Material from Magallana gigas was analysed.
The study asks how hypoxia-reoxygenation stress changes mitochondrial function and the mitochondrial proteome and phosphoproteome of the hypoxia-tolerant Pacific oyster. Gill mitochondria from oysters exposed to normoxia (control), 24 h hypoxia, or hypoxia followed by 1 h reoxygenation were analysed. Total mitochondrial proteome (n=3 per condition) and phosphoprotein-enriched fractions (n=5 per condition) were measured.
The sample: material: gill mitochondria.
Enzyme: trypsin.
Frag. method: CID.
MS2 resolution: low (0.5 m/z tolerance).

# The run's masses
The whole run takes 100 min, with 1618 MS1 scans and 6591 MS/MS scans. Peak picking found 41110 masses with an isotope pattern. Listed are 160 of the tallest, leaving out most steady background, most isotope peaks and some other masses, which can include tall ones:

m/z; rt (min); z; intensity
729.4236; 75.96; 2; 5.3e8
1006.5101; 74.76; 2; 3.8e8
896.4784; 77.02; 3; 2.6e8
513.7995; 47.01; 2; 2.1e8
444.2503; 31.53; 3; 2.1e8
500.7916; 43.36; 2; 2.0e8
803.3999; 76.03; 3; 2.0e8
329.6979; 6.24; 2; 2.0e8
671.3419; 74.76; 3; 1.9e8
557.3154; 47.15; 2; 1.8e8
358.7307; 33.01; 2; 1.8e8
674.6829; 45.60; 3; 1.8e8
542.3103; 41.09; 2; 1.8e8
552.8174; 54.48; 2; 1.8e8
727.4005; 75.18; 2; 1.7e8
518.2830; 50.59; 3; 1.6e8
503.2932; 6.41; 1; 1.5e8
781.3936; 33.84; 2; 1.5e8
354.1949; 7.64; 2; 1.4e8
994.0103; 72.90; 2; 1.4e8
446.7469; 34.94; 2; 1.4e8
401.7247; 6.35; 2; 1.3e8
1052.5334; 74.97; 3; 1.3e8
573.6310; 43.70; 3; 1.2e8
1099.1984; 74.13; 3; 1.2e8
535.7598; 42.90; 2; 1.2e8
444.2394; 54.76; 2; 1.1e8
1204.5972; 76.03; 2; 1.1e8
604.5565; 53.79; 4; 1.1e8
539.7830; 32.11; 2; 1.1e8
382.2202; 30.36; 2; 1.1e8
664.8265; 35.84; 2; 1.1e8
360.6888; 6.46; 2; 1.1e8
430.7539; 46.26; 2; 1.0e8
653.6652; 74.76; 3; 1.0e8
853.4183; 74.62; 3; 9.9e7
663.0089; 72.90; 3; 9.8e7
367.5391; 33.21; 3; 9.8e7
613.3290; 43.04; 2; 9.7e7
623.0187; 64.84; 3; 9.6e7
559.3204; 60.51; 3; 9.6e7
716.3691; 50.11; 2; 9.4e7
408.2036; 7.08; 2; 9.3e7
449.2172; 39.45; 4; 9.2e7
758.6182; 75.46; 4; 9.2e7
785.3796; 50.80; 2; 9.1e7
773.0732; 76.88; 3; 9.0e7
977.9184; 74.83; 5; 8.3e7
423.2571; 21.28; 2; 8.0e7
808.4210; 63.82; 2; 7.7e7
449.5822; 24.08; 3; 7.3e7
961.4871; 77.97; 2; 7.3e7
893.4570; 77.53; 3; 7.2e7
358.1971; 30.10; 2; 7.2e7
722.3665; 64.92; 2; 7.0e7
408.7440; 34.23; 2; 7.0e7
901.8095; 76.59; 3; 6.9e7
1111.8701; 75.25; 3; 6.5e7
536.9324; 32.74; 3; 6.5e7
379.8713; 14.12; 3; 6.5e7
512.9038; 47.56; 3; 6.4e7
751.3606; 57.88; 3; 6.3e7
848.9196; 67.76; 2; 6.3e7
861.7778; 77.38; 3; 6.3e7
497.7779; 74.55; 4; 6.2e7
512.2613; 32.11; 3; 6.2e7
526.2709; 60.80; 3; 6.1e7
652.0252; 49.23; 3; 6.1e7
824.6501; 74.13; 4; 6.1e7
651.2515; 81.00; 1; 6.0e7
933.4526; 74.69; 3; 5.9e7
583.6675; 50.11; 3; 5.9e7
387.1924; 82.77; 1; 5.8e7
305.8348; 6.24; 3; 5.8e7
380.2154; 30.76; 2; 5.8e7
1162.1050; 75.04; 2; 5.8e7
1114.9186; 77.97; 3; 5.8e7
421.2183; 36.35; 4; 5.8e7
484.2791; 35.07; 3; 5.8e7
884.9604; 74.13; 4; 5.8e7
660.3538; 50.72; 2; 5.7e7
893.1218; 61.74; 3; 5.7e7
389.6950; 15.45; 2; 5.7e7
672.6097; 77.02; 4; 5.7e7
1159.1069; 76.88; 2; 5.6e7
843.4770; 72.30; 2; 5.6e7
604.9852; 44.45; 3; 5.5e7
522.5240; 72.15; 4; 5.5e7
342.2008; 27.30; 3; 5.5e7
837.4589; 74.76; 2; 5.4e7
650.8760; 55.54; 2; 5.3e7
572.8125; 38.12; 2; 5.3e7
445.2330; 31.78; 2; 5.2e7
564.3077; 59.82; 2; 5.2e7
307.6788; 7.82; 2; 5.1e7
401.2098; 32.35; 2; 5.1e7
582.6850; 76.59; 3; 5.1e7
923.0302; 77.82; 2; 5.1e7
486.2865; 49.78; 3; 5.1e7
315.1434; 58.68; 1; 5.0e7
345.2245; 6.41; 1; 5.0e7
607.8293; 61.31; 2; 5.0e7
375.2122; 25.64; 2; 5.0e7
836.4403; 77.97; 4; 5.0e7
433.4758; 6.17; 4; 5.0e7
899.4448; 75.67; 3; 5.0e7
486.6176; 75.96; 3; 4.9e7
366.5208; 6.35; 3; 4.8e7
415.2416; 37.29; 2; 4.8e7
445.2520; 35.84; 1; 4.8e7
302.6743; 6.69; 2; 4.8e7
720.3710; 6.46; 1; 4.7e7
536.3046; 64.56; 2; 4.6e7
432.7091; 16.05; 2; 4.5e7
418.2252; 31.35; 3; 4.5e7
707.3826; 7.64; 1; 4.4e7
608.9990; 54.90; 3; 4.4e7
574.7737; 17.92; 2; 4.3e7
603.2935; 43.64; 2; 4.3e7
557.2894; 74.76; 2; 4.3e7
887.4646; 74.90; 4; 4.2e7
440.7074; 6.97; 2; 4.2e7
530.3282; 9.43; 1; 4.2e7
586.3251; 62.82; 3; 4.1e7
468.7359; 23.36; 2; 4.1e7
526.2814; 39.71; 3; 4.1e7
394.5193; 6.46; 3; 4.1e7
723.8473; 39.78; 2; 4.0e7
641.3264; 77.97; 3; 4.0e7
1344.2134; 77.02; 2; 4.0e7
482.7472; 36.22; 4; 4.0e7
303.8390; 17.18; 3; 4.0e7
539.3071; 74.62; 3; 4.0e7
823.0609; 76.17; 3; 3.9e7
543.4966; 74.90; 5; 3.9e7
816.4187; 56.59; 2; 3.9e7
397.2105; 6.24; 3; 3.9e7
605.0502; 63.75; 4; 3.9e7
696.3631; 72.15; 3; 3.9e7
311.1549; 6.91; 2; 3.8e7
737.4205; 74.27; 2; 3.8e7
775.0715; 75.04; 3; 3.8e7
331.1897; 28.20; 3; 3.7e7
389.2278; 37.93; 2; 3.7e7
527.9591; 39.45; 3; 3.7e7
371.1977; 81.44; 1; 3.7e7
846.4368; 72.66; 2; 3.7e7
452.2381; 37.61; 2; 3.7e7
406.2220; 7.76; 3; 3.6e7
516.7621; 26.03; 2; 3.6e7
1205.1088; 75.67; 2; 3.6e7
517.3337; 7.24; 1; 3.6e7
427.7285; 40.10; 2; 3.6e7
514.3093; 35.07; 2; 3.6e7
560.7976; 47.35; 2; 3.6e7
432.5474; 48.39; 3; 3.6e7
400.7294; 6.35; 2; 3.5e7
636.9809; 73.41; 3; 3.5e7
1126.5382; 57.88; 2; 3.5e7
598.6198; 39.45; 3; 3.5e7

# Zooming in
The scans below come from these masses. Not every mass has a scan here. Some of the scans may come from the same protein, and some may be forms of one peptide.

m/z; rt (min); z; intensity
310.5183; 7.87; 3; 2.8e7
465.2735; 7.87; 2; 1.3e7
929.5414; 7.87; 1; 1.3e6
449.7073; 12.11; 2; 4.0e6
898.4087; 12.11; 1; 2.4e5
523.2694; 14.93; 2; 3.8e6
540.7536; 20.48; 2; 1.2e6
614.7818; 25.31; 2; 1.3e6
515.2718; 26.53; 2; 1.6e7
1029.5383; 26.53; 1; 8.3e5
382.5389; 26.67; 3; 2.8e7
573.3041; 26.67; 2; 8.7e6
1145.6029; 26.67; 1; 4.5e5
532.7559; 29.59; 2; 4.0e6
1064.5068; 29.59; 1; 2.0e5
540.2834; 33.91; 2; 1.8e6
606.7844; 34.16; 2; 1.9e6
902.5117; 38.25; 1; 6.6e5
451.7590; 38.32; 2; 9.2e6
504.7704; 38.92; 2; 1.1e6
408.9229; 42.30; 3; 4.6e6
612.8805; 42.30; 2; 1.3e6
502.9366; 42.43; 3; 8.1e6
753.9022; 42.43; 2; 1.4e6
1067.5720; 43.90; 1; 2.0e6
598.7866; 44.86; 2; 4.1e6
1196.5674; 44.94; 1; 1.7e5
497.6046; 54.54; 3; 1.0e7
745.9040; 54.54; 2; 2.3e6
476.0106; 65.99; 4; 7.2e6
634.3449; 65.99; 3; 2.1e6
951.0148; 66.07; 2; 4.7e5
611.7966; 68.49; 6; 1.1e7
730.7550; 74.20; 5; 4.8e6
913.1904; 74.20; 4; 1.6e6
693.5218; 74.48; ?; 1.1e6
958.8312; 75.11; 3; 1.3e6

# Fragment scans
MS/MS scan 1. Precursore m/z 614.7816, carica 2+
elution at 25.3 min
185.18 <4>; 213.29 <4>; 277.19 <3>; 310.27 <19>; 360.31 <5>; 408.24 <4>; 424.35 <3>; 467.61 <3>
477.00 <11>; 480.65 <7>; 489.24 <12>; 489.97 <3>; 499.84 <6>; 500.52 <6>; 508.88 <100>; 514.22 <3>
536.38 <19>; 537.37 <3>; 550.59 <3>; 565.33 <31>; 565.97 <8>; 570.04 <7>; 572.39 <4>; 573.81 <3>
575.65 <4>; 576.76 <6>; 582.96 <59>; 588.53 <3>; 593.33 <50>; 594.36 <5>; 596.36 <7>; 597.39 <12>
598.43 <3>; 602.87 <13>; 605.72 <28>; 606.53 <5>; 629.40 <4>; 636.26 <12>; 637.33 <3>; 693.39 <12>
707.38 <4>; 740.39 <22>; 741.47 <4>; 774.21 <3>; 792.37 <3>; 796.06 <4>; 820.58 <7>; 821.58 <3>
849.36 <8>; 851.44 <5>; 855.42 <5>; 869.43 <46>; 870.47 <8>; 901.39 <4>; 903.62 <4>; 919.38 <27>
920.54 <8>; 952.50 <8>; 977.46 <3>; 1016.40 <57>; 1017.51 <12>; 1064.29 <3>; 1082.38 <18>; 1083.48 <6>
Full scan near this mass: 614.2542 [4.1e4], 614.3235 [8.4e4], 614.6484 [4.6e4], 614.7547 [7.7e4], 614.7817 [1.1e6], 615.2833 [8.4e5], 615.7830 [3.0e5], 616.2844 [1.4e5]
What it could be: {"VLM[Oxidation]EM[Oxidation]GPEYK": 0.99}
Ions assigned:
| m/z | ion |
|---|---|
| 310.27 | y2 |
| 536.38 | y4 |
| 593.33 | y5 |
| 740.39 | y6 |
| 869.43 | y7 |
| 1016.40 | y8 |
| 508.88 | y8^2 |
| 565.33 | y9^2 |
| 213.29 | b2 |
| 360.31 | b3 |
| 489.24 | b4 |
| 636.26 | b5 |
| 693.39 | b6 |
| 919.38 | b8 |
| 1082.38 | b9 |
| 851.44 | y7-18 |
| 901.39 | b8-18 |
| 185.18 | a2 |
| 605.72 | prec-18^2 |
| 537.37 | y4 isotope |
| 594.36 | y5 isotope |
| 637.33 | b5 isotope |
| 741.47 | y6 isotope |
| 870.47 | y7 isotope |
| 920.54 | b8 isotope |
| 1017.51 | y8 isotope |
| 1083.48 | b9 isotope |

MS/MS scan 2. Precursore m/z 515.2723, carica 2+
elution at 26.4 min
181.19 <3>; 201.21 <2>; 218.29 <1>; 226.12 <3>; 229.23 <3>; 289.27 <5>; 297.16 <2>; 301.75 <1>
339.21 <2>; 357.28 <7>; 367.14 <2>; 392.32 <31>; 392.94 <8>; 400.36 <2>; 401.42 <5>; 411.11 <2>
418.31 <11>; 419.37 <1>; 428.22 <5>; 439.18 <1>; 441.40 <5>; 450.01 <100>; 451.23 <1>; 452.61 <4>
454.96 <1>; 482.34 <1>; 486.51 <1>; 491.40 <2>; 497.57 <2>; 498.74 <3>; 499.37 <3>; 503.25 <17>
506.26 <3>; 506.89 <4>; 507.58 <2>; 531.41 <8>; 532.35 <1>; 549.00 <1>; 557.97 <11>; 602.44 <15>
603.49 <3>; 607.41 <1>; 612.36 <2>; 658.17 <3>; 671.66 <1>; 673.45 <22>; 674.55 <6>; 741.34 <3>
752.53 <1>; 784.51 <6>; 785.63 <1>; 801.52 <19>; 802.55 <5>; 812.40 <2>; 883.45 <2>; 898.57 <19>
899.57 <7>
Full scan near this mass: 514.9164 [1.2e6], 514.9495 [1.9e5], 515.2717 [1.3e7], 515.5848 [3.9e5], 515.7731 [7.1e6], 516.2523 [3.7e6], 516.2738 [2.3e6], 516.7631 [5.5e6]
What it could be: {"MPQAAIEAAK": 0.99}
Ions assigned:
| m/z | ion |
|---|---|
| 289.27 | y3 |
| 418.31 | y4 |
| 531.41 | y5 |
| 602.44 | y6 |
| 673.45 | y7 |
| 801.52 | y8 |
| 898.57 | y9 |
| 450.01 | y9^2 |
| 229.23 | b2 |
| 357.28 | b3 |
| 428.22 | b4 |
| 499.37 | b5 |
| 612.36 | b6 |
| 741.34 | b7 |
| 883.45 | b9 |
| 392.32 | y8-18^2 |
| 339.21 | b3-18 |
| 419.37 | y4 isotope |
| 532.35 | y5 isotope |
| 603.49 | y6 isotope |
| 674.55 | y7 isotope |
| 802.55 | y8 isotope |
| 899.57 | y9 isotope |

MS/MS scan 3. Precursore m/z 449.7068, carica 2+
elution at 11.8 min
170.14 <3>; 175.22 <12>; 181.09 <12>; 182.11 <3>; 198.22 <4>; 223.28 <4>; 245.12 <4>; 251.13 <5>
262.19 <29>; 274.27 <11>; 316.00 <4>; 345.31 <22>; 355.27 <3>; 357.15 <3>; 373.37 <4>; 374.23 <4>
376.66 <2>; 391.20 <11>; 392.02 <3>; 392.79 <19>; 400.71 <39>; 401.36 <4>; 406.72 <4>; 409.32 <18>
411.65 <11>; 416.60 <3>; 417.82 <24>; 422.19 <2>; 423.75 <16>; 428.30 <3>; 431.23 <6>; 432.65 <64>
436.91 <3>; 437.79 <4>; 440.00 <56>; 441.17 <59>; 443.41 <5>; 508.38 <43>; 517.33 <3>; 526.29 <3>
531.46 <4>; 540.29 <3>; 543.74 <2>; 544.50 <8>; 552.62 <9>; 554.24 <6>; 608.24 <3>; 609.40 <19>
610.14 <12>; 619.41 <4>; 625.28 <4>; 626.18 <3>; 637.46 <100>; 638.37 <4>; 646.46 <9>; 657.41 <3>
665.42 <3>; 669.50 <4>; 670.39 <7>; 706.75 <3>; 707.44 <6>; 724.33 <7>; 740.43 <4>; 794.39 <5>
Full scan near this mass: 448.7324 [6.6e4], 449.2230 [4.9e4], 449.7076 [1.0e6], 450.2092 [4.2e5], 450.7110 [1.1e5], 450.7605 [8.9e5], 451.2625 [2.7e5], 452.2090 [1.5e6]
What it could be: {"NM[Oxidation]EYAVR": 0.99}
Ions assigned:
| m/z | ion |
|---|---|
| 175.22 | y1 |
| 274.27 | y2 |
| 345.31 | y3 |
| 508.38 | y4 |
| 637.46 | y5 |
| 392.79 | y6^2 |
| 262.19 | b2 |
| 391.20 | b3 |
| 554.24 | b4 |
| 625.28 | b5 |
| 724.33 | b6 |
| 619.41 | y5-18 |
| 245.12 | b2-17 |
| 374.23 | b3-17 |
| 608.24 | b5-17 |
| 707.44 | b6-17 |
| 526.29 | a4 |
| 441.17 | prec-18^2 |
| 392.02 | b3 isotope |
| 638.37 | y5 isotope |

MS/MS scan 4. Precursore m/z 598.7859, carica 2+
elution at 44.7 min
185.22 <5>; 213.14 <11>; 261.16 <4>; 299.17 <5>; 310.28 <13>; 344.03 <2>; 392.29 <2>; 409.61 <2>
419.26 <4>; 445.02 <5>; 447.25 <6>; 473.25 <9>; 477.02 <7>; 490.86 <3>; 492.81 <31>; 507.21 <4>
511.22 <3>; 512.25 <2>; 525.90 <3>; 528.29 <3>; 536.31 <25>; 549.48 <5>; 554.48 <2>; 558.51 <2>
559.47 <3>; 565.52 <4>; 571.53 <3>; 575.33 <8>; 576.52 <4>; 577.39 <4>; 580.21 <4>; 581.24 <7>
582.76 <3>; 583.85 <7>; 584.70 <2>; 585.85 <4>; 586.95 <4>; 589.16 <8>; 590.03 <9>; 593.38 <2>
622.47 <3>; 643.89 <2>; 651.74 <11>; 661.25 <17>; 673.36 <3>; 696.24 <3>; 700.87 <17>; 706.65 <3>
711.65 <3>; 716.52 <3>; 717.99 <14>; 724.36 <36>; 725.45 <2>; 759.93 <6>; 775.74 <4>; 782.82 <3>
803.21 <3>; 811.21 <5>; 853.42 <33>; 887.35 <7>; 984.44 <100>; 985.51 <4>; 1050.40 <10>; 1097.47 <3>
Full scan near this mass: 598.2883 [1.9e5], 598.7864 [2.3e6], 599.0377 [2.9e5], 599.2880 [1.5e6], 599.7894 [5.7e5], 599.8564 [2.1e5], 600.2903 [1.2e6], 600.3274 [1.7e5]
Relative to scan 1, this peptide measures about 31.99 Da lighter. The peaks in common include scan 1's b2, y2, y4 and y5. Moved by the same mass, divided by the ion's charge: scan 1's b6 to 661.25, b8 to 887.35, b9 to 1050.40, y8 to 984.44, y8^2 to 492.81.
What it could be: {"VLMEMGPEYK": 0.99}
Ions assigned:
| m/z | ion |
|---|---|
| 310.28 | y2 |
| 536.31 | y4 |
| 593.38 | y5 |
| 724.36 | y6 |
| 853.42 | y7 |
| 984.44 | y8 |
| 492.81 | y8^2 |
| 1097.47 | y9 |
| 213.14 | b2 |
| 473.25 | b4 |
| 661.25 | b6 |
| 887.35 | b8 |
| 1050.40 | b9 |
| 575.33 | y5-18 |
| 185.22 | a2 |
| 590.03 | prec-18^2 |
| 576.52 | y5-18 isotope |
| 725.45 | y6 isotope |
| 985.51 | y8 isotope |

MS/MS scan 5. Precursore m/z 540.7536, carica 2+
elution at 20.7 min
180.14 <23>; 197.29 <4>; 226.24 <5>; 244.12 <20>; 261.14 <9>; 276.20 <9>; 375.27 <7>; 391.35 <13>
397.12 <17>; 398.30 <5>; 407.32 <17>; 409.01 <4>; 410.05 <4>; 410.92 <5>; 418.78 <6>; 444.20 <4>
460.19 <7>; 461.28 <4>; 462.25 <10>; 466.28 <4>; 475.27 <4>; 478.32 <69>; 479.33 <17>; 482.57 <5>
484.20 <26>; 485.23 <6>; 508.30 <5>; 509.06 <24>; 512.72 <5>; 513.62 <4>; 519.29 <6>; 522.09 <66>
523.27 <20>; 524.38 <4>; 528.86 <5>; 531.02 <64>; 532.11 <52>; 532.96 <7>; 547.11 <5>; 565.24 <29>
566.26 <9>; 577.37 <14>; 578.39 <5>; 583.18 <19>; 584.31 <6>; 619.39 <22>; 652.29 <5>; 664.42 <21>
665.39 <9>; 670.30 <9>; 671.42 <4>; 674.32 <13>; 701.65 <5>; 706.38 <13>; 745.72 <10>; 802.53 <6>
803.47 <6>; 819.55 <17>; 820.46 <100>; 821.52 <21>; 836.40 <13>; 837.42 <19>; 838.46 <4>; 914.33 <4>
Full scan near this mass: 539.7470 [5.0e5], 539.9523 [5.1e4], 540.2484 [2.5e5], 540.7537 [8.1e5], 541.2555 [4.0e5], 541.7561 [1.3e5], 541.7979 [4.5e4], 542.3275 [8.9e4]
What it could be: {"LM[Oxidation]NSPDYPK": 0.99}
Ions assigned:
| m/z | ion |
|---|---|
| 407.32 | y3 |
| 619.39 | y5 |
| 706.38 | y6 |
| 820.46 | y7 |
| 410.92 | y7^2 |
| 484.20 | y8^2 |
| 261.14 | b2 |
| 375.27 | b3 |
| 462.25 | b4 |
| 674.32 | b6 |
| 837.42 | b7 |
| 226.24 | y2-18 |
| 444.20 | b4-18 |
| 244.12 | y2 or b2-17 |
| 821.52 | y7 isotope |
| 838.46 | b7 isotope |

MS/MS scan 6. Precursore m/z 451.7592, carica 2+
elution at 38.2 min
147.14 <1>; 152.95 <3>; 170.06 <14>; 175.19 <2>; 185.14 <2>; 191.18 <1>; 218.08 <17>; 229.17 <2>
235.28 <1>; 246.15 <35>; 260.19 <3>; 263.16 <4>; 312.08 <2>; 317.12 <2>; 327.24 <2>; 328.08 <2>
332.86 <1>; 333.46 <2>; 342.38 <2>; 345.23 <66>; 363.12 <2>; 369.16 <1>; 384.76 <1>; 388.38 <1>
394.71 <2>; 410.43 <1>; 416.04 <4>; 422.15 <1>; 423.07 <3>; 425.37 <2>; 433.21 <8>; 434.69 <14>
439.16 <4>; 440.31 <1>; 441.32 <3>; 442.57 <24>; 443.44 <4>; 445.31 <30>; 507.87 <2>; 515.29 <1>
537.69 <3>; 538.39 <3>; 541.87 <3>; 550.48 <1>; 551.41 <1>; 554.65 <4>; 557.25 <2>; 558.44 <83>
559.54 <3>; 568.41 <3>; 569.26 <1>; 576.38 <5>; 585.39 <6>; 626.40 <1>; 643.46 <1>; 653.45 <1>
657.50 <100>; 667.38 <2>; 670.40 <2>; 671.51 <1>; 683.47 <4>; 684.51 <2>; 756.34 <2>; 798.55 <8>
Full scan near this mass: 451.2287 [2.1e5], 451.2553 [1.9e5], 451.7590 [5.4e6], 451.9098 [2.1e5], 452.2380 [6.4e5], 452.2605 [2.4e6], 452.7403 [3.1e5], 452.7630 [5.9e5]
What it could be: {"NMVLGQLK": 0.99}
Ions assigned:
| m/z | ion |
|---|---|
| 260.19 | y2 |
| 445.31 | y4 |
| 558.44 | y5 |
| 657.50 | y6 |
| 246.15 | b2 |
| 345.23 | b3 |
| 756.34 | b7 |
| 328.08 | b3-17 |
| 441.32 | b4-17 |
| 218.08 | a2 |
| 442.57 | prec-18^2 |
| 559.54 | y5 isotope |

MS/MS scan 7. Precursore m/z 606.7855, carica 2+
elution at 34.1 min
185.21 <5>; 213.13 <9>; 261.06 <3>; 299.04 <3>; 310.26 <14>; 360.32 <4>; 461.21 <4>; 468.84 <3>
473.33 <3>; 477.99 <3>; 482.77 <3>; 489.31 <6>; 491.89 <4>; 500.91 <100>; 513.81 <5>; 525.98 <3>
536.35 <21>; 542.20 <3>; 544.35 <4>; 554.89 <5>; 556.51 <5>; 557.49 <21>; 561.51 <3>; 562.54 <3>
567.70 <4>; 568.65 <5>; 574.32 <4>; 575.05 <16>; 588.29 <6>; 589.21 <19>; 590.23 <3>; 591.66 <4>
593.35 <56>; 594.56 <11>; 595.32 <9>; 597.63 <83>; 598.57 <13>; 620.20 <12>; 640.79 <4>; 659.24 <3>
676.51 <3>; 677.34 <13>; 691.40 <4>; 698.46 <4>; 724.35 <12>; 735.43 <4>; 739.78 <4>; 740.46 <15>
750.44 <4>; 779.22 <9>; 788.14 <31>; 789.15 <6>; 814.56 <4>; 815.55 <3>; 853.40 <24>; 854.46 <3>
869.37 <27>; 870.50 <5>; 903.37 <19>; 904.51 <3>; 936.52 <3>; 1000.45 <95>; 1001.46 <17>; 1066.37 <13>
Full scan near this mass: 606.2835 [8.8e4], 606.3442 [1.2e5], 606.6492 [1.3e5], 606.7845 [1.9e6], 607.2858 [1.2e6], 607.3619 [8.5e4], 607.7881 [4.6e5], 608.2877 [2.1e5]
Compared with scan 1, this peptide measures about 15.99 Da lighter. The peaks in common include that scan's b2, b3, b4, y2, y4 and y5. Shifted by that mass: that scan's b5 to 620.20, b6 to 677.34, b8 to 903.37, b9 to 1066.37, y6 to 724.35.
What it could be: {"VLM[Oxidation]EMGPEYK": 0.90, "VLMEM[Oxidation]GPEYK": 0.05}
Ions assigned for the first candidate:
| m/z | ion |
|---|---|
| 310.26 | y2 |
| 536.35 | y4 |
| 593.35 | y5 |
| 724.35 | y6 |
| 853.40 | y7 |
| 1000.45 | y8 |
| 500.91 | y8^2 |
| 557.49 | y9^2 |
| 213.13 | b2 |
| 360.32 | b3 |
| 489.31 | b4 |
| 620.20 | b5 |
| 677.34 | b6 |
| 903.37 | b8 |
| 1066.37 | b9 |
| 659.24 | b6-18 |
| 185.21 | a2 |
| 461.21 | a4 |
| 597.63 | prec-18^2 |
| 854.46 | y7 isotope |
| 904.51 | b8 isotope |
| 1001.46 | y8 isotope |

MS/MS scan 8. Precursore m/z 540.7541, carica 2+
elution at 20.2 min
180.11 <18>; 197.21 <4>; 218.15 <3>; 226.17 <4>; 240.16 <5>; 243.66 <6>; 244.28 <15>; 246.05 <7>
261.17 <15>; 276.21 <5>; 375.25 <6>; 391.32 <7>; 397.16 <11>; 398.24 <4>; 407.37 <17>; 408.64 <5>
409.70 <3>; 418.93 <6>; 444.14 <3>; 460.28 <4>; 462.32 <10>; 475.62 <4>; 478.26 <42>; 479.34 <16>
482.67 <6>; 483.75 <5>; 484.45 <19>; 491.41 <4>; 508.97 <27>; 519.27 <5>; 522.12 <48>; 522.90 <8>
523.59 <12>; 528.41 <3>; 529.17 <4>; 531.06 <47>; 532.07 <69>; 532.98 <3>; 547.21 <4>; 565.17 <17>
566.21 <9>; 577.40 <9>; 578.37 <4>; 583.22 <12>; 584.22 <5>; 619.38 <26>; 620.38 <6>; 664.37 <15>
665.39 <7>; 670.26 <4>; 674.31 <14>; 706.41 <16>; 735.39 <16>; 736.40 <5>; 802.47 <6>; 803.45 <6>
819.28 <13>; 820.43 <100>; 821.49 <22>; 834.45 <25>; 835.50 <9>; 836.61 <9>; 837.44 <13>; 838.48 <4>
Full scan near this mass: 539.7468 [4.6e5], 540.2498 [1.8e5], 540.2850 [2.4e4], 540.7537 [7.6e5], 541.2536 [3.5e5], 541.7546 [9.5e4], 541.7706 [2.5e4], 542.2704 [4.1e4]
Same precursor as scan 5. The peaks in common include that scan's b4, b6, b7, y3, y5, y6, y7 and y8^2.
What it could be: {"LM[Oxidation]NSPDYPK": 0.99}
Ions assigned:
| m/z | ion |
|---|---|
| 244.28 | y2 |
| 407.37 | y3 |
| 522.12 | y4 |
| 619.38 | y5 |
| 706.41 | y6 |
| 820.43 | y7 |
| 484.45 | y8^2 |
| 261.17 | b2 |
| 375.25 | b3 |
| 462.32 | b4 |
| 674.31 | b6 |
| 837.44 | b7 |
| 226.17 | y2-18 |
| 802.47 | y7-18 |
| 532.07 | prec-18^2 |
| 620.38 | y5 isotope |
| 821.49 | y7 isotope |
| 838.48 | b7 isotope |

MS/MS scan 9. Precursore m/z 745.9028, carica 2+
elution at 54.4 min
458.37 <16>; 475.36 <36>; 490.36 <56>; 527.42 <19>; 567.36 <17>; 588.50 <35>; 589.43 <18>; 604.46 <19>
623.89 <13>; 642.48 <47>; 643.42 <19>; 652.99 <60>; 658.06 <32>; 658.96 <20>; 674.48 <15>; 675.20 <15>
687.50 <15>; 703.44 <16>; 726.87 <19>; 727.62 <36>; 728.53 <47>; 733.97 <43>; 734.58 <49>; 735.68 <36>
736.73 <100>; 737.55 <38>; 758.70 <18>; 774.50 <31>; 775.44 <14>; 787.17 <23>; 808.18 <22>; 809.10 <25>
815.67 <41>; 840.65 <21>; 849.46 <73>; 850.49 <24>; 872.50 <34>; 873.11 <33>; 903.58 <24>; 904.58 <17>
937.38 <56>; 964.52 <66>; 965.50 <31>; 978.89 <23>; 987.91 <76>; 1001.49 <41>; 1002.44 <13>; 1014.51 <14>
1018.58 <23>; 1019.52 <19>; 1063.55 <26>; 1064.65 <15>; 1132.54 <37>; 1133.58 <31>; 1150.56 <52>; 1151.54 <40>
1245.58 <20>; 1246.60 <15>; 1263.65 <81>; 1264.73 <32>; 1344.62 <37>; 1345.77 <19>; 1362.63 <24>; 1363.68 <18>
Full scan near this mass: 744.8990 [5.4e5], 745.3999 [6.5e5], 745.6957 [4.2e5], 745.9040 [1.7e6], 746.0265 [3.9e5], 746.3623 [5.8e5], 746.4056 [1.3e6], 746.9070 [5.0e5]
What it could be: {"KVLSVDNMNPFVK": 0.99}
Ions assigned:
| m/z | ion |
|---|---|
| 490.36 | y4 |
| 604.46 | y5 |
| 849.46 | y7 |
| 964.52 | y8 |
| 1063.55 | y9 |
| 1150.56 | y10 |
| 1263.65 | y11 |
| 1362.63 | y12 |
| 527.42 | b5 |
| 642.48 | b6 |
| 1001.49 | b9 |
| 1245.58 | b11 |
| 1344.62 | b12 |
| 736.73 | prec-18^2 |
| 643.42 | b6 isotope |
| 850.49 | y7 isotope |
| 965.50 | y8 isotope |
| 1002.44 | b9 isotope |
| 1064.65 | y9 isotope |
| 1151.54 | y10 isotope |
| 1264.73 | y11 isotope |
| 1345.77 | b12 isotope |
| 1363.68 | y12 isotope |

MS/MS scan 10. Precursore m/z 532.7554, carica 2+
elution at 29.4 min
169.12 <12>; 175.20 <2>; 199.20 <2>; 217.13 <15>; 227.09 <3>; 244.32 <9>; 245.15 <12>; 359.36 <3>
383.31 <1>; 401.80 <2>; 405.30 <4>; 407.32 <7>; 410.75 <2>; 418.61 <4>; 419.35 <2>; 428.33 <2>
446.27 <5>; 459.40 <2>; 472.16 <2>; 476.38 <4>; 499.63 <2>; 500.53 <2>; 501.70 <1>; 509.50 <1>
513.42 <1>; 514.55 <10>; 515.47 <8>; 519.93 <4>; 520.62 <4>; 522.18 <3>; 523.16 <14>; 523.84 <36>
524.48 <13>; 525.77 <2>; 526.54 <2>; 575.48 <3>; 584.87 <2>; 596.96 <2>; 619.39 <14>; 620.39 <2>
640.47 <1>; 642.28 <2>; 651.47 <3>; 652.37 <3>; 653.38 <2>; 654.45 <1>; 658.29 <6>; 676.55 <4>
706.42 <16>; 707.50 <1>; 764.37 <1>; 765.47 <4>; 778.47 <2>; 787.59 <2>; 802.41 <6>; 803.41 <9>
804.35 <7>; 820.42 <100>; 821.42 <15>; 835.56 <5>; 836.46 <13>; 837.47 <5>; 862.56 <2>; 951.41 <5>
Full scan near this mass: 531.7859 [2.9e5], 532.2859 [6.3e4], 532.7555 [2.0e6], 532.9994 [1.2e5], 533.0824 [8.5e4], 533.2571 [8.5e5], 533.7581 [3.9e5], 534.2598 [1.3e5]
Compared with scan 5, this peptide measures about 16.00 Da lighter. The peaks in common include scan 5's y3, y5, y6, y7 and y7^2. Shifted by that mass: that scan's b2 to 245.15, b3 to 359.36, b4 to 446.27, b6 to 658.29, b7 to 821.42.
What it could be: {"LMNSPDYPK": 0.99}
Ions assigned:
| m/z | ion |
|---|---|
| 244.32 | y2 |
| 407.32 | y3 |
| 619.39 | y5 |
| 706.42 | y6 |
| 820.42 | y7 |
| 410.75 | y7^2 |
| 951.41 | y8 |
| 476.38 | y8^2 |
| 245.15 | b2 |
| 359.36 | b3 |
| 446.27 | b4 |
| 658.29 | b6 |
| 821.42 | b7 |
| 802.41 | y7-18 |
| 227.09 | b2-18 |
| 217.13 | a2 |
| 803.41 | b7-18 or y7-17 |
| 523.84 | prec-18^2 |
| 620.39 | y5 isotope |
| 707.50 | y6 isotope |

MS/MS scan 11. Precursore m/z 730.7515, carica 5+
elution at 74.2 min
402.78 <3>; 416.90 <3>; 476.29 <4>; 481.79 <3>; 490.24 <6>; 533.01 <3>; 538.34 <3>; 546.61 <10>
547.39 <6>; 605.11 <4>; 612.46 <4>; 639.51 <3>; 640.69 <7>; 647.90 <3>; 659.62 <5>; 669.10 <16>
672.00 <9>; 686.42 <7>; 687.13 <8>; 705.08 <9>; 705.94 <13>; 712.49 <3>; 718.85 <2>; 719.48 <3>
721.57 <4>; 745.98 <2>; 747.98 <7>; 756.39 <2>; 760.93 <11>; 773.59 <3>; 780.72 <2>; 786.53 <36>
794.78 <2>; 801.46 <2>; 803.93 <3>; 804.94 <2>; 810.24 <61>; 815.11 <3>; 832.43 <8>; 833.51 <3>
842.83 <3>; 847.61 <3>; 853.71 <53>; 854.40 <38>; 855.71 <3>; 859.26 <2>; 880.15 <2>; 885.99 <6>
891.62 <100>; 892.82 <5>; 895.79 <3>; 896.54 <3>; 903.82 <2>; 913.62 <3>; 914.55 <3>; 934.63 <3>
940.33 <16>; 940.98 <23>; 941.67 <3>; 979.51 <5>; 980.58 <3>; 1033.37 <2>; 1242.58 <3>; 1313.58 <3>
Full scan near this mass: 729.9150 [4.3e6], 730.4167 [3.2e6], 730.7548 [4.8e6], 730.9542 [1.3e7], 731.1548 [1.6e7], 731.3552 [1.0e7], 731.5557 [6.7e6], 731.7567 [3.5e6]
What it could be: {"FAKEENLFLMADEVYQHNVYAEGSAFHSFKK": 0.90}
Ions assigned:
| m/z | ion |
|---|---|
| 672.00 | y17^3 |
| 786.53 | y20^3 |
| 853.71 | y22^3 |
| 940.33 | y24^3 |
| 476.29 | b4 |
| 719.48 | b6 |
| 832.43 | b7 |
| 979.51 | b8 |
| 546.61 | b9^2 |
| 705.08 | y18^3 or b12^2 |
| 833.51 | b7 isotope |
| 980.58 | b8 isotope |

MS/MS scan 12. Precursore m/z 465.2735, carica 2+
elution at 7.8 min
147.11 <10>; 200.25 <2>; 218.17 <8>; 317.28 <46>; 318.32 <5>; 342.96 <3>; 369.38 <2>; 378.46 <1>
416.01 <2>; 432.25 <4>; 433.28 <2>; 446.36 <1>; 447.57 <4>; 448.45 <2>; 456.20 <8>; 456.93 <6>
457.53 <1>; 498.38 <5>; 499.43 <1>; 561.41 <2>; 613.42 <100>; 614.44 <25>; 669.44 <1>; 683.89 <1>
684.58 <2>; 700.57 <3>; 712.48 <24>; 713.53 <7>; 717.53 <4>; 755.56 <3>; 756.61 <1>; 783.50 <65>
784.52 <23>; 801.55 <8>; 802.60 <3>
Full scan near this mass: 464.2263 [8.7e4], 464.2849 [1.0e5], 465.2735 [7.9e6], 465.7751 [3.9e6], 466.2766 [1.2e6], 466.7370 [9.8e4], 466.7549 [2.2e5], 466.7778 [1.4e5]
What it could be: {"VIREDVAK": 0.99}
Ions assigned:
| m/z | ion |
|---|---|
| 147.11 | y1 |
| 218.17 | y2 |
| 317.28 | y3 |
| 432.25 | y4 |
| 717.53 | y6 |
| 369.38 | b3 |
| 498.38 | b4 |
| 613.42 | b5 |
| 712.48 | b6 |
| 783.50 | b7 |
| 200.25 | y2-18 |
| 700.57 | y6-17 |
| 755.56 | a7 |
| 456.20 | prec-18^2 |
| 499.43 | b4 isotope |
| 614.44 | b5 isotope |
| 713.53 | b6 isotope |
| 784.52 | b7 isotope |

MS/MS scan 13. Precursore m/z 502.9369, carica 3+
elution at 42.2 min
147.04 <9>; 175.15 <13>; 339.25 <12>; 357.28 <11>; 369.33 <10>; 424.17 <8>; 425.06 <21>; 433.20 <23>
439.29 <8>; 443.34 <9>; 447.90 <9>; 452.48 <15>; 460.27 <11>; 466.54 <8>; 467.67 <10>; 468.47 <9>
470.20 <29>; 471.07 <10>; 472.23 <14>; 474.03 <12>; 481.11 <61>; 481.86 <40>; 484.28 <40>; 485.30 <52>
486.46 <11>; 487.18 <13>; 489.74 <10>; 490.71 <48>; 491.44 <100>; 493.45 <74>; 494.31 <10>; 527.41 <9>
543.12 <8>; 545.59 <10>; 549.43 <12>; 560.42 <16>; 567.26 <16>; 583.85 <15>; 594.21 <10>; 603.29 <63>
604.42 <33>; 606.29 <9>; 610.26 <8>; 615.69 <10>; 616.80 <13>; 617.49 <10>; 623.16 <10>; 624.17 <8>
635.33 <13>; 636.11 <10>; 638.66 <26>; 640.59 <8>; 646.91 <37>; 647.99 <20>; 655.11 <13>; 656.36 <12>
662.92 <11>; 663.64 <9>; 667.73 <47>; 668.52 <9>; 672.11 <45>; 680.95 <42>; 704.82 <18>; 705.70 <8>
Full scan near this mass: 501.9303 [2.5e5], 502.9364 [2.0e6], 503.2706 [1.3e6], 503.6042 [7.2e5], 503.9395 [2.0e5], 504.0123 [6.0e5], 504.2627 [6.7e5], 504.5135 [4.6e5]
What it could be: {"KVLSVDNM[Oxidation]NPFVK": 0.98}
Ions assigned:
| m/z | ion |
|---|---|
| 147.04 | y1 |
| 433.20 | y7^2 |
| 490.71 | y8^2 |
| 583.85 | y10^2 |
| 640.59 | y11^2 |
| 527.41 | b5 |
| 452.48 | b8^2 |
| 680.95 | b12^2 |
| 424.17 | y7-18^2 |

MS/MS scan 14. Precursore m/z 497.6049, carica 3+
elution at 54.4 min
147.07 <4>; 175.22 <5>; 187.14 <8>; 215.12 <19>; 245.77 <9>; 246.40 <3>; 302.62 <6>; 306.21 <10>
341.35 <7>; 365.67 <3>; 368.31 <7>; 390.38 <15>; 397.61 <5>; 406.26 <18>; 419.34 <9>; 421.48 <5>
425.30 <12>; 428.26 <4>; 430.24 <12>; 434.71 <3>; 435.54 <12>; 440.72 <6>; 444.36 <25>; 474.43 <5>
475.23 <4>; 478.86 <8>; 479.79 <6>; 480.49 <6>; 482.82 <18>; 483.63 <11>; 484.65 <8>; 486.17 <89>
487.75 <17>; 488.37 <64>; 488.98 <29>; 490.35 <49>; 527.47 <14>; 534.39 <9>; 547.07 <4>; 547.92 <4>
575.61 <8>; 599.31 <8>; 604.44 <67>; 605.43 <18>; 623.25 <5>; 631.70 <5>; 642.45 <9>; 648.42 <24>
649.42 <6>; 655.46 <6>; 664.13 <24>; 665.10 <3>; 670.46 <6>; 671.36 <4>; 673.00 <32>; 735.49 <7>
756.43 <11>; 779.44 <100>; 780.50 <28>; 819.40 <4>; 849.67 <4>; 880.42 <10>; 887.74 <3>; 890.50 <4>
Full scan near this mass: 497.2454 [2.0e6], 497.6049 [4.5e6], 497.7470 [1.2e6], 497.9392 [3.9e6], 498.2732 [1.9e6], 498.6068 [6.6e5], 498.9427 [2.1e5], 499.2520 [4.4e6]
The same neutral mass as scan 9, at another charge and at about the same time. Recurring here: scan 9's b5, b6, y4, y5 and y7.
What it could be: {"KVLSVDNMNPFVK": 0.99}
Ions assigned:
| m/z | ion |
|---|---|
| 147.07 | y1 |
| 490.35 | y4 |
| 245.77 | y4^2 |
| 604.44 | y5 |
| 735.49 | y6 |
| 368.31 | y6^2 |
| 849.67 | y7 |
| 425.30 | y7^2 |
| 482.82 | y8^2 |
| 341.35 | b3 |
| 428.26 | b4 |
| 527.47 | b5 |
| 642.45 | b6 |
| 756.43 | b7 |
| 444.36 | b8^2 |
| 673.00 | b12^2 |
| 435.54 | b8-18^2 |
| 664.13 | b12-18^2 |
| 605.43 | y5 isotope |

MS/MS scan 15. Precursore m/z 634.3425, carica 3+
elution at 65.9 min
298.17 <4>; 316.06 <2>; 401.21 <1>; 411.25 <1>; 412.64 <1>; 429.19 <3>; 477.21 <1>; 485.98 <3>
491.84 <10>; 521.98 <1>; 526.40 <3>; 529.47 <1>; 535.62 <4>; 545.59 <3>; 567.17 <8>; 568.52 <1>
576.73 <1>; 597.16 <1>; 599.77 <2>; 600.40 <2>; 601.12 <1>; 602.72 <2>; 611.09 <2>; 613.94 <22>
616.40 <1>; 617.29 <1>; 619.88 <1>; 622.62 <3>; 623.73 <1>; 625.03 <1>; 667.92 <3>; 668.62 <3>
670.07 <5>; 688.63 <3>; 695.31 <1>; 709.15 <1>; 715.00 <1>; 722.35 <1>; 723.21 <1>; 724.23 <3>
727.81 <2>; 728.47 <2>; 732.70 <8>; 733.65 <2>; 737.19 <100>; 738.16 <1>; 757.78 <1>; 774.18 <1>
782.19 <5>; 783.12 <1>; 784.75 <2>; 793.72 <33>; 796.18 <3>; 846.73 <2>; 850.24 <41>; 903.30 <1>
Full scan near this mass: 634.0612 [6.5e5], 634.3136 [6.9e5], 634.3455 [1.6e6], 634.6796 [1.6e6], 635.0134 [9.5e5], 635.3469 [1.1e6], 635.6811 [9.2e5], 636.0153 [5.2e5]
What it could be: {"TTILPPVDKLKEMMER": 0.99}
Ions assigned:
| m/z | ion |
|---|---|
| 688.63 | y11^2 |
| 737.19 | y12^2 |
| 491.84 | y12^3 |
| 793.72 | y13^2 |
| 850.24 | y14^2 |
| 316.06 | b3 |
| 429.19 | b4 |
| 526.40 | b5 |
| 668.62 | b12^2 |
| 298.17 | b3-18 |

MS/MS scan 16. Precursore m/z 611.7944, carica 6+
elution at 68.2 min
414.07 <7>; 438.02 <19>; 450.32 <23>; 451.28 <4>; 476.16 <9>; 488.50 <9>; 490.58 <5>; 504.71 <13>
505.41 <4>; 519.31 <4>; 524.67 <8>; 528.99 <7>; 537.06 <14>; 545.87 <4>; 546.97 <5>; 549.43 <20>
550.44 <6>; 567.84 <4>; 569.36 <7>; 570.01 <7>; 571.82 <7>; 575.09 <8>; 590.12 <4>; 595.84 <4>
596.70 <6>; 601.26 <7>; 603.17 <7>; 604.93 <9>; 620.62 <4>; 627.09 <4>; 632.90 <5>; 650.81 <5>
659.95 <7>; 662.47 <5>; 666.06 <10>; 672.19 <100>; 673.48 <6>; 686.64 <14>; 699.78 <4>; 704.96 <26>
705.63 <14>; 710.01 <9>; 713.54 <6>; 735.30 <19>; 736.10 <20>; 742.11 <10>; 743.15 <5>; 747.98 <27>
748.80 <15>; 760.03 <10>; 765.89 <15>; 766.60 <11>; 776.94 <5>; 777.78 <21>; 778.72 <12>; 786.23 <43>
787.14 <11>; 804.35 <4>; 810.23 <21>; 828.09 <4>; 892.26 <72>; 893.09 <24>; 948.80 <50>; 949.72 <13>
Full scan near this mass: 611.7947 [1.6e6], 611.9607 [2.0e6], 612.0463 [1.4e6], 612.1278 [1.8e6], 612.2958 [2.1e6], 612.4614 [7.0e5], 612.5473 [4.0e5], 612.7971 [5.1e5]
What it could be: {"FAKEENLFLM[Oxidation]ADEVYQHNVYAEGSAFHSFKK": 0.90}
Ions assigned:
| m/z | ion |
|---|---|
| 604.93 | y11^2 |
| 686.64 | y12^2 |
| 736.10 | y13^2 |
| 747.98 | y19^3 |
| 786.23 | y20^3 |
| 476.16 | b4 |
| 777.78 | b13^2 |
| 765.89 | b19^3 |

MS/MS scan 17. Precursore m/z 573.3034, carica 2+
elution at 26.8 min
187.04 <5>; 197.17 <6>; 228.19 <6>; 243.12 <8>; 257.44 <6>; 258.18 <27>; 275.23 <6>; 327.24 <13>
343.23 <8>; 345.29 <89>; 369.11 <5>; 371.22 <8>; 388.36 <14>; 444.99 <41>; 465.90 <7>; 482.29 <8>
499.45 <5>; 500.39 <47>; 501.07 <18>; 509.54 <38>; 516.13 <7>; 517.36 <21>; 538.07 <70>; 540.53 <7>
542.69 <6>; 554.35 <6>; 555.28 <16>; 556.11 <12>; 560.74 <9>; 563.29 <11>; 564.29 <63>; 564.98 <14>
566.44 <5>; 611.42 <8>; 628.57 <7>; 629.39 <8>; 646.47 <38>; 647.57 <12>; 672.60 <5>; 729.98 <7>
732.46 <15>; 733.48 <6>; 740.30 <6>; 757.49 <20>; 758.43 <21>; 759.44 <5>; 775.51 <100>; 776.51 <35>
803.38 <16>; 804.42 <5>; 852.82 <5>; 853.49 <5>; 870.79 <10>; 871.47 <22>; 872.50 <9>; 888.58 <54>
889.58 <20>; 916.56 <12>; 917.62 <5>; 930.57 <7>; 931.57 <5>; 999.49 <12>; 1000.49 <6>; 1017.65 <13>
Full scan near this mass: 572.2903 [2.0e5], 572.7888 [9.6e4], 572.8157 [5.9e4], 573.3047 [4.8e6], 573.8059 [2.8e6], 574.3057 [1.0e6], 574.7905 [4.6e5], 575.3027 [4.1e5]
What it could be: {"AGEIEEELKK": 0.99}
Ions assigned:
| m/z | ion |
|---|---|
| 275.23 | y2 |
| 388.36 | y3 |
| 517.36 | y4 |
| 646.47 | y5 |
| 775.51 | y6 |
| 888.58 | y7 |
| 444.99 | y7^2 |
| 1017.65 | y8 |
| 509.54 | y8^2 |
| 538.07 | y9^2 |
| 258.18 | b3 |
| 371.22 | b4 |
| 758.43 | b7 |
| 871.47 | b8 |
| 999.49 | b9 |
| 499.45 | y4-18 |
| 628.57 | y5-18 |
| 757.49 | y6-18 |
| 482.29 | b5-18 |
| 611.42 | b6-18 |
| 740.30 | b7-18 |
| 853.49 | b8-18 |
| 343.23 | a4 |
| 564.29 | prec-18^2 |
| 647.57 | y5 isotope |
| 759.44 | b7 isotope |
| 776.51 | y6 isotope |
| 872.50 | b8 isotope |
| 889.58 | y7 isotope |
| 1000.49 | b9 isotope |

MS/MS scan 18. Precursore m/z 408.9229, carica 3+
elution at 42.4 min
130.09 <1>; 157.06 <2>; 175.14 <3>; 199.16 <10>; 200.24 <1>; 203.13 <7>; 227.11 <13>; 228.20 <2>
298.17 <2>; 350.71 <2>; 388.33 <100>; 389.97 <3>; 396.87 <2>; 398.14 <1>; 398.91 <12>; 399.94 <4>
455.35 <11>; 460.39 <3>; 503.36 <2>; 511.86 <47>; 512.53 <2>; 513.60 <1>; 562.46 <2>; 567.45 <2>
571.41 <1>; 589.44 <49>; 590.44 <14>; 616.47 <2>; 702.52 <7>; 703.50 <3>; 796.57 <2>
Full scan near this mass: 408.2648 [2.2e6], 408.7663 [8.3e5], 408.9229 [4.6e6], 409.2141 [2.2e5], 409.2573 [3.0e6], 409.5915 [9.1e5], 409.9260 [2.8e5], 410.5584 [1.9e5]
Compared with scan 15, the neutral mass is about 676.26 Da lighter. Shifted by that mass, divided by the ion's charge: that scan's y12^2 to 398.91 (y7^2 here), y13^2 to 455.35 (y8^2 here), y14^2 to 511.86 (y9^2 here).
What it could be: {"TTILPPVDKLK": 0.99}
Ions assigned:
| m/z | ion |
|---|---|
| 388.33 | y3 |
| 503.36 | y4 |
| 796.57 | y7 |
| 398.91 | y7^2 |
| 455.35 | y8^2 |
| 511.86 | y9^2 |
| 562.46 | y10^2 |
| 203.13 | b2 |
| 389.97 | y7-18^2 |
| 175.14 | a2 |

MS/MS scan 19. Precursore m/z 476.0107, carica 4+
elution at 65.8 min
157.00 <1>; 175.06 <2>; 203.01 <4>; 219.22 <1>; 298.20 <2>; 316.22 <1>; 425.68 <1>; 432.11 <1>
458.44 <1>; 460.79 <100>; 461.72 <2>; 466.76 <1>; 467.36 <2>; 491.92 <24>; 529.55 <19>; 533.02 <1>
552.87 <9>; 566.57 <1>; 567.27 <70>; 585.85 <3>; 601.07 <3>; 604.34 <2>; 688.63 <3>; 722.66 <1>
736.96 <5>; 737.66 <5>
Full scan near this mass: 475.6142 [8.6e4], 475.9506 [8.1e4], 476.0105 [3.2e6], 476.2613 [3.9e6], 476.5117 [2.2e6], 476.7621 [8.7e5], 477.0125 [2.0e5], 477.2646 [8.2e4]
The same neutral mass as scan 15, in a different charge state and at about the same time. The peaks in common include that scan's y11^2, y12^2 and y12^3.
What it could be: {"TTILPPVDKLKEMMER": 0.99}
Ions assigned:
| m/z | ion |
|---|---|
| 688.63 | y11^2 |
| 736.96 | y12^2 |
| 491.92 | y12^3 |
| 529.55 | y13^3 |
| 567.27 | y14^3 |
| 601.07 | y15^3 |
| 203.01 | b2 |

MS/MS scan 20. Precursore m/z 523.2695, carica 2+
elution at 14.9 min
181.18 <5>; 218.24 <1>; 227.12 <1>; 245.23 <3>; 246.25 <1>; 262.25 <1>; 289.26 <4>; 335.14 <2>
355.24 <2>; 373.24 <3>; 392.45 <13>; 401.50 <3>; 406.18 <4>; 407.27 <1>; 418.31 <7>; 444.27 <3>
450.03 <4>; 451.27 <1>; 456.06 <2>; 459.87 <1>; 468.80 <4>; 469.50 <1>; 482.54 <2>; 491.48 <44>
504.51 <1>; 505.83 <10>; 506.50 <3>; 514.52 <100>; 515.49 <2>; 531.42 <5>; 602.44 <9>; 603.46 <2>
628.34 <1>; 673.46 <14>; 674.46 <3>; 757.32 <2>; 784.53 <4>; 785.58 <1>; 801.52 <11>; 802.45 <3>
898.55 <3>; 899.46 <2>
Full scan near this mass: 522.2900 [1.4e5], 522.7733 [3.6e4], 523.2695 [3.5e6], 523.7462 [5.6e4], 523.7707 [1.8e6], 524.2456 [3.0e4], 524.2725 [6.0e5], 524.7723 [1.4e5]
Against scan 2, the neutral mass is about 15.99 Da heavier. Shared peaks include that scan's y3, y4, y5, y6, y7, y8, y9 and y9^2. Moved by the same mass: scan 2's b2 to 245.23, b3 to 373.24, b4 to 444.27, b6 to 628.34, b9 to 899.46.
What it could be: {"M[Oxidation]PQAAIEAAK": 0.99}
Ions assigned:
| m/z | ion |
|---|---|
| 218.24 | y2 |
| 289.26 | y3 |
| 418.31 | y4 |
| 531.42 | y5 |
| 602.44 | y6 |
| 673.46 | y7 |
| 801.52 | y8 |
| 401.50 | y8^2 |
| 898.55 | y9 |
| 450.03 | y9^2 |
| 245.23 | b2 |
| 373.24 | b3 |
| 444.27 | b4 |
| 628.34 | b6 |
| 899.46 | b9 |
| 784.53 | y8-17 |
| 392.45 | y8-18^2 |
| 355.24 | b3-18 |
| 514.52 | prec-18^2 |
| 603.46 | y6 isotope |
| 674.46 | y7 isotope |
| 785.58 | y8-17 isotope |
| 802.45 | y8 isotope |

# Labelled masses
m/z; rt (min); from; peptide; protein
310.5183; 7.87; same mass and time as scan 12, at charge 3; VIREDVAK; alanine transaminase (K1QAF3)
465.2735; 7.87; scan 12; VIREDVAK; alanine transaminase (K1QAF3)
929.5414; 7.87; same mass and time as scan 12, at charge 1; VIREDVAK; alanine transaminase (K1QAF3)
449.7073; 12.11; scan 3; NM[Oxidation]EYAVR; alanine transaminase (K1QAF3)
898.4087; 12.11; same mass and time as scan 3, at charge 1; NM[Oxidation]EYAVR; alanine transaminase (K1QAF3)
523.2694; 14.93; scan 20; M[Oxidation]PQAAIEAAK; alanine transaminase (K1QAF3)
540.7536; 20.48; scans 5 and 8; LM[Oxidation]NSPDYPK; alanine transaminase (K1QAF3)
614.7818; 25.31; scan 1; VLM[Oxidation]EM[Oxidation]GPEYK; alanine transaminase (K1QAF3)
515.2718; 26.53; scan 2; MPQAAIEAAK; alanine transaminase (K1QAF3)
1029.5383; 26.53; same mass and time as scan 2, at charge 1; MPQAAIEAAK; alanine transaminase (K1QAF3)
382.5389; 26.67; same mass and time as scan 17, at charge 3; AGEIEEELKK; alanine transaminase (K1QAF3)
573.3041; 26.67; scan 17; AGEIEEELKK; alanine transaminase (K1QAF3)
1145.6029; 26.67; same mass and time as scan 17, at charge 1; AGEIEEELKK; alanine transaminase (K1QAF3)
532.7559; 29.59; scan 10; LMNSPDYPK; alanine transaminase (K1QAF3)
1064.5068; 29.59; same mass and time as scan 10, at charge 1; LMNSPDYPK; alanine transaminase (K1QAF3)
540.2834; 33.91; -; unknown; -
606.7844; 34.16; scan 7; VLM[Oxidation]EMGPEYK (site uncertain); alanine transaminase (K1QAF3)
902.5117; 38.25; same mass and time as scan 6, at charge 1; NMVLGQLK; alanine transaminase (K1QAF3)
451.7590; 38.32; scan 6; NMVLGQLK; alanine transaminase (K1QAF3)
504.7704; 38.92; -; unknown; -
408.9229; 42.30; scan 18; TTILPPVDKLK; alanine transaminase (K1QAF3)
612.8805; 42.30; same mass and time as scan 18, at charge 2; TTILPPVDKLK; alanine transaminase (K1QAF3)
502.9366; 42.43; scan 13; KVLSVDNM[Oxidation]NPFVK; alanine transaminase (K1QAF3)
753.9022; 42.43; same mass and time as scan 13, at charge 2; KVLSVDNM[Oxidation]NPFVK; alanine transaminase (K1QAF3)
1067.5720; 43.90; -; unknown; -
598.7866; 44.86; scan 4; VLMEMGPEYK; alanine transaminase (K1QAF3)
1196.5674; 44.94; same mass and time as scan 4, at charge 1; VLMEMGPEYK; alanine transaminase (K1QAF3)
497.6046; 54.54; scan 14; KVLSVDNMNPFVK; alanine transaminase (K1QAF3)
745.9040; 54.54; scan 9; KVLSVDNMNPFVK; alanine transaminase (K1QAF3)
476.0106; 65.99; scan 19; TTILPPVDKLKEMMER; alanine transaminase (K1QAF3)
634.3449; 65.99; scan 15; TTILPPVDKLKEMMER; alanine transaminase (K1QAF3)
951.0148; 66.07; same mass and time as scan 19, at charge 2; TTILPPVDKLKEMMER; alanine transaminase (K1QAF3)
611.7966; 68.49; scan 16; FAKEENLFLM[Oxidation]ADEVYQHNVYAEGSAFHSFKK; alanine transaminase (K1QAF3)
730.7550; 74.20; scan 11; FAKEENLFLMADEVYQHNVYAEGSAFHSFKK; alanine transaminase (K1QAF3)
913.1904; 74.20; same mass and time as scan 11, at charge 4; FAKEENLFLMADEVYQHNVYAEGSAFHSFKK; alanine transaminase (K1QAF3)
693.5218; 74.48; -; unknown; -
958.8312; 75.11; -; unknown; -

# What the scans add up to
- Scans 1, 2, 3, 4, 5, 6, 7, 8, 9, 10, 11, 12, 13, 14, 15, 16, 17, 18, 19 and 20: 11 peptides of alanine transaminase (CGI_10016485, K1QAF3, Magallana gigas). These scans cover residues 15-34, 41-50, 91-99, 128-135, 258-298, 376-383, 416-425 and 464-479 of its 492 residues.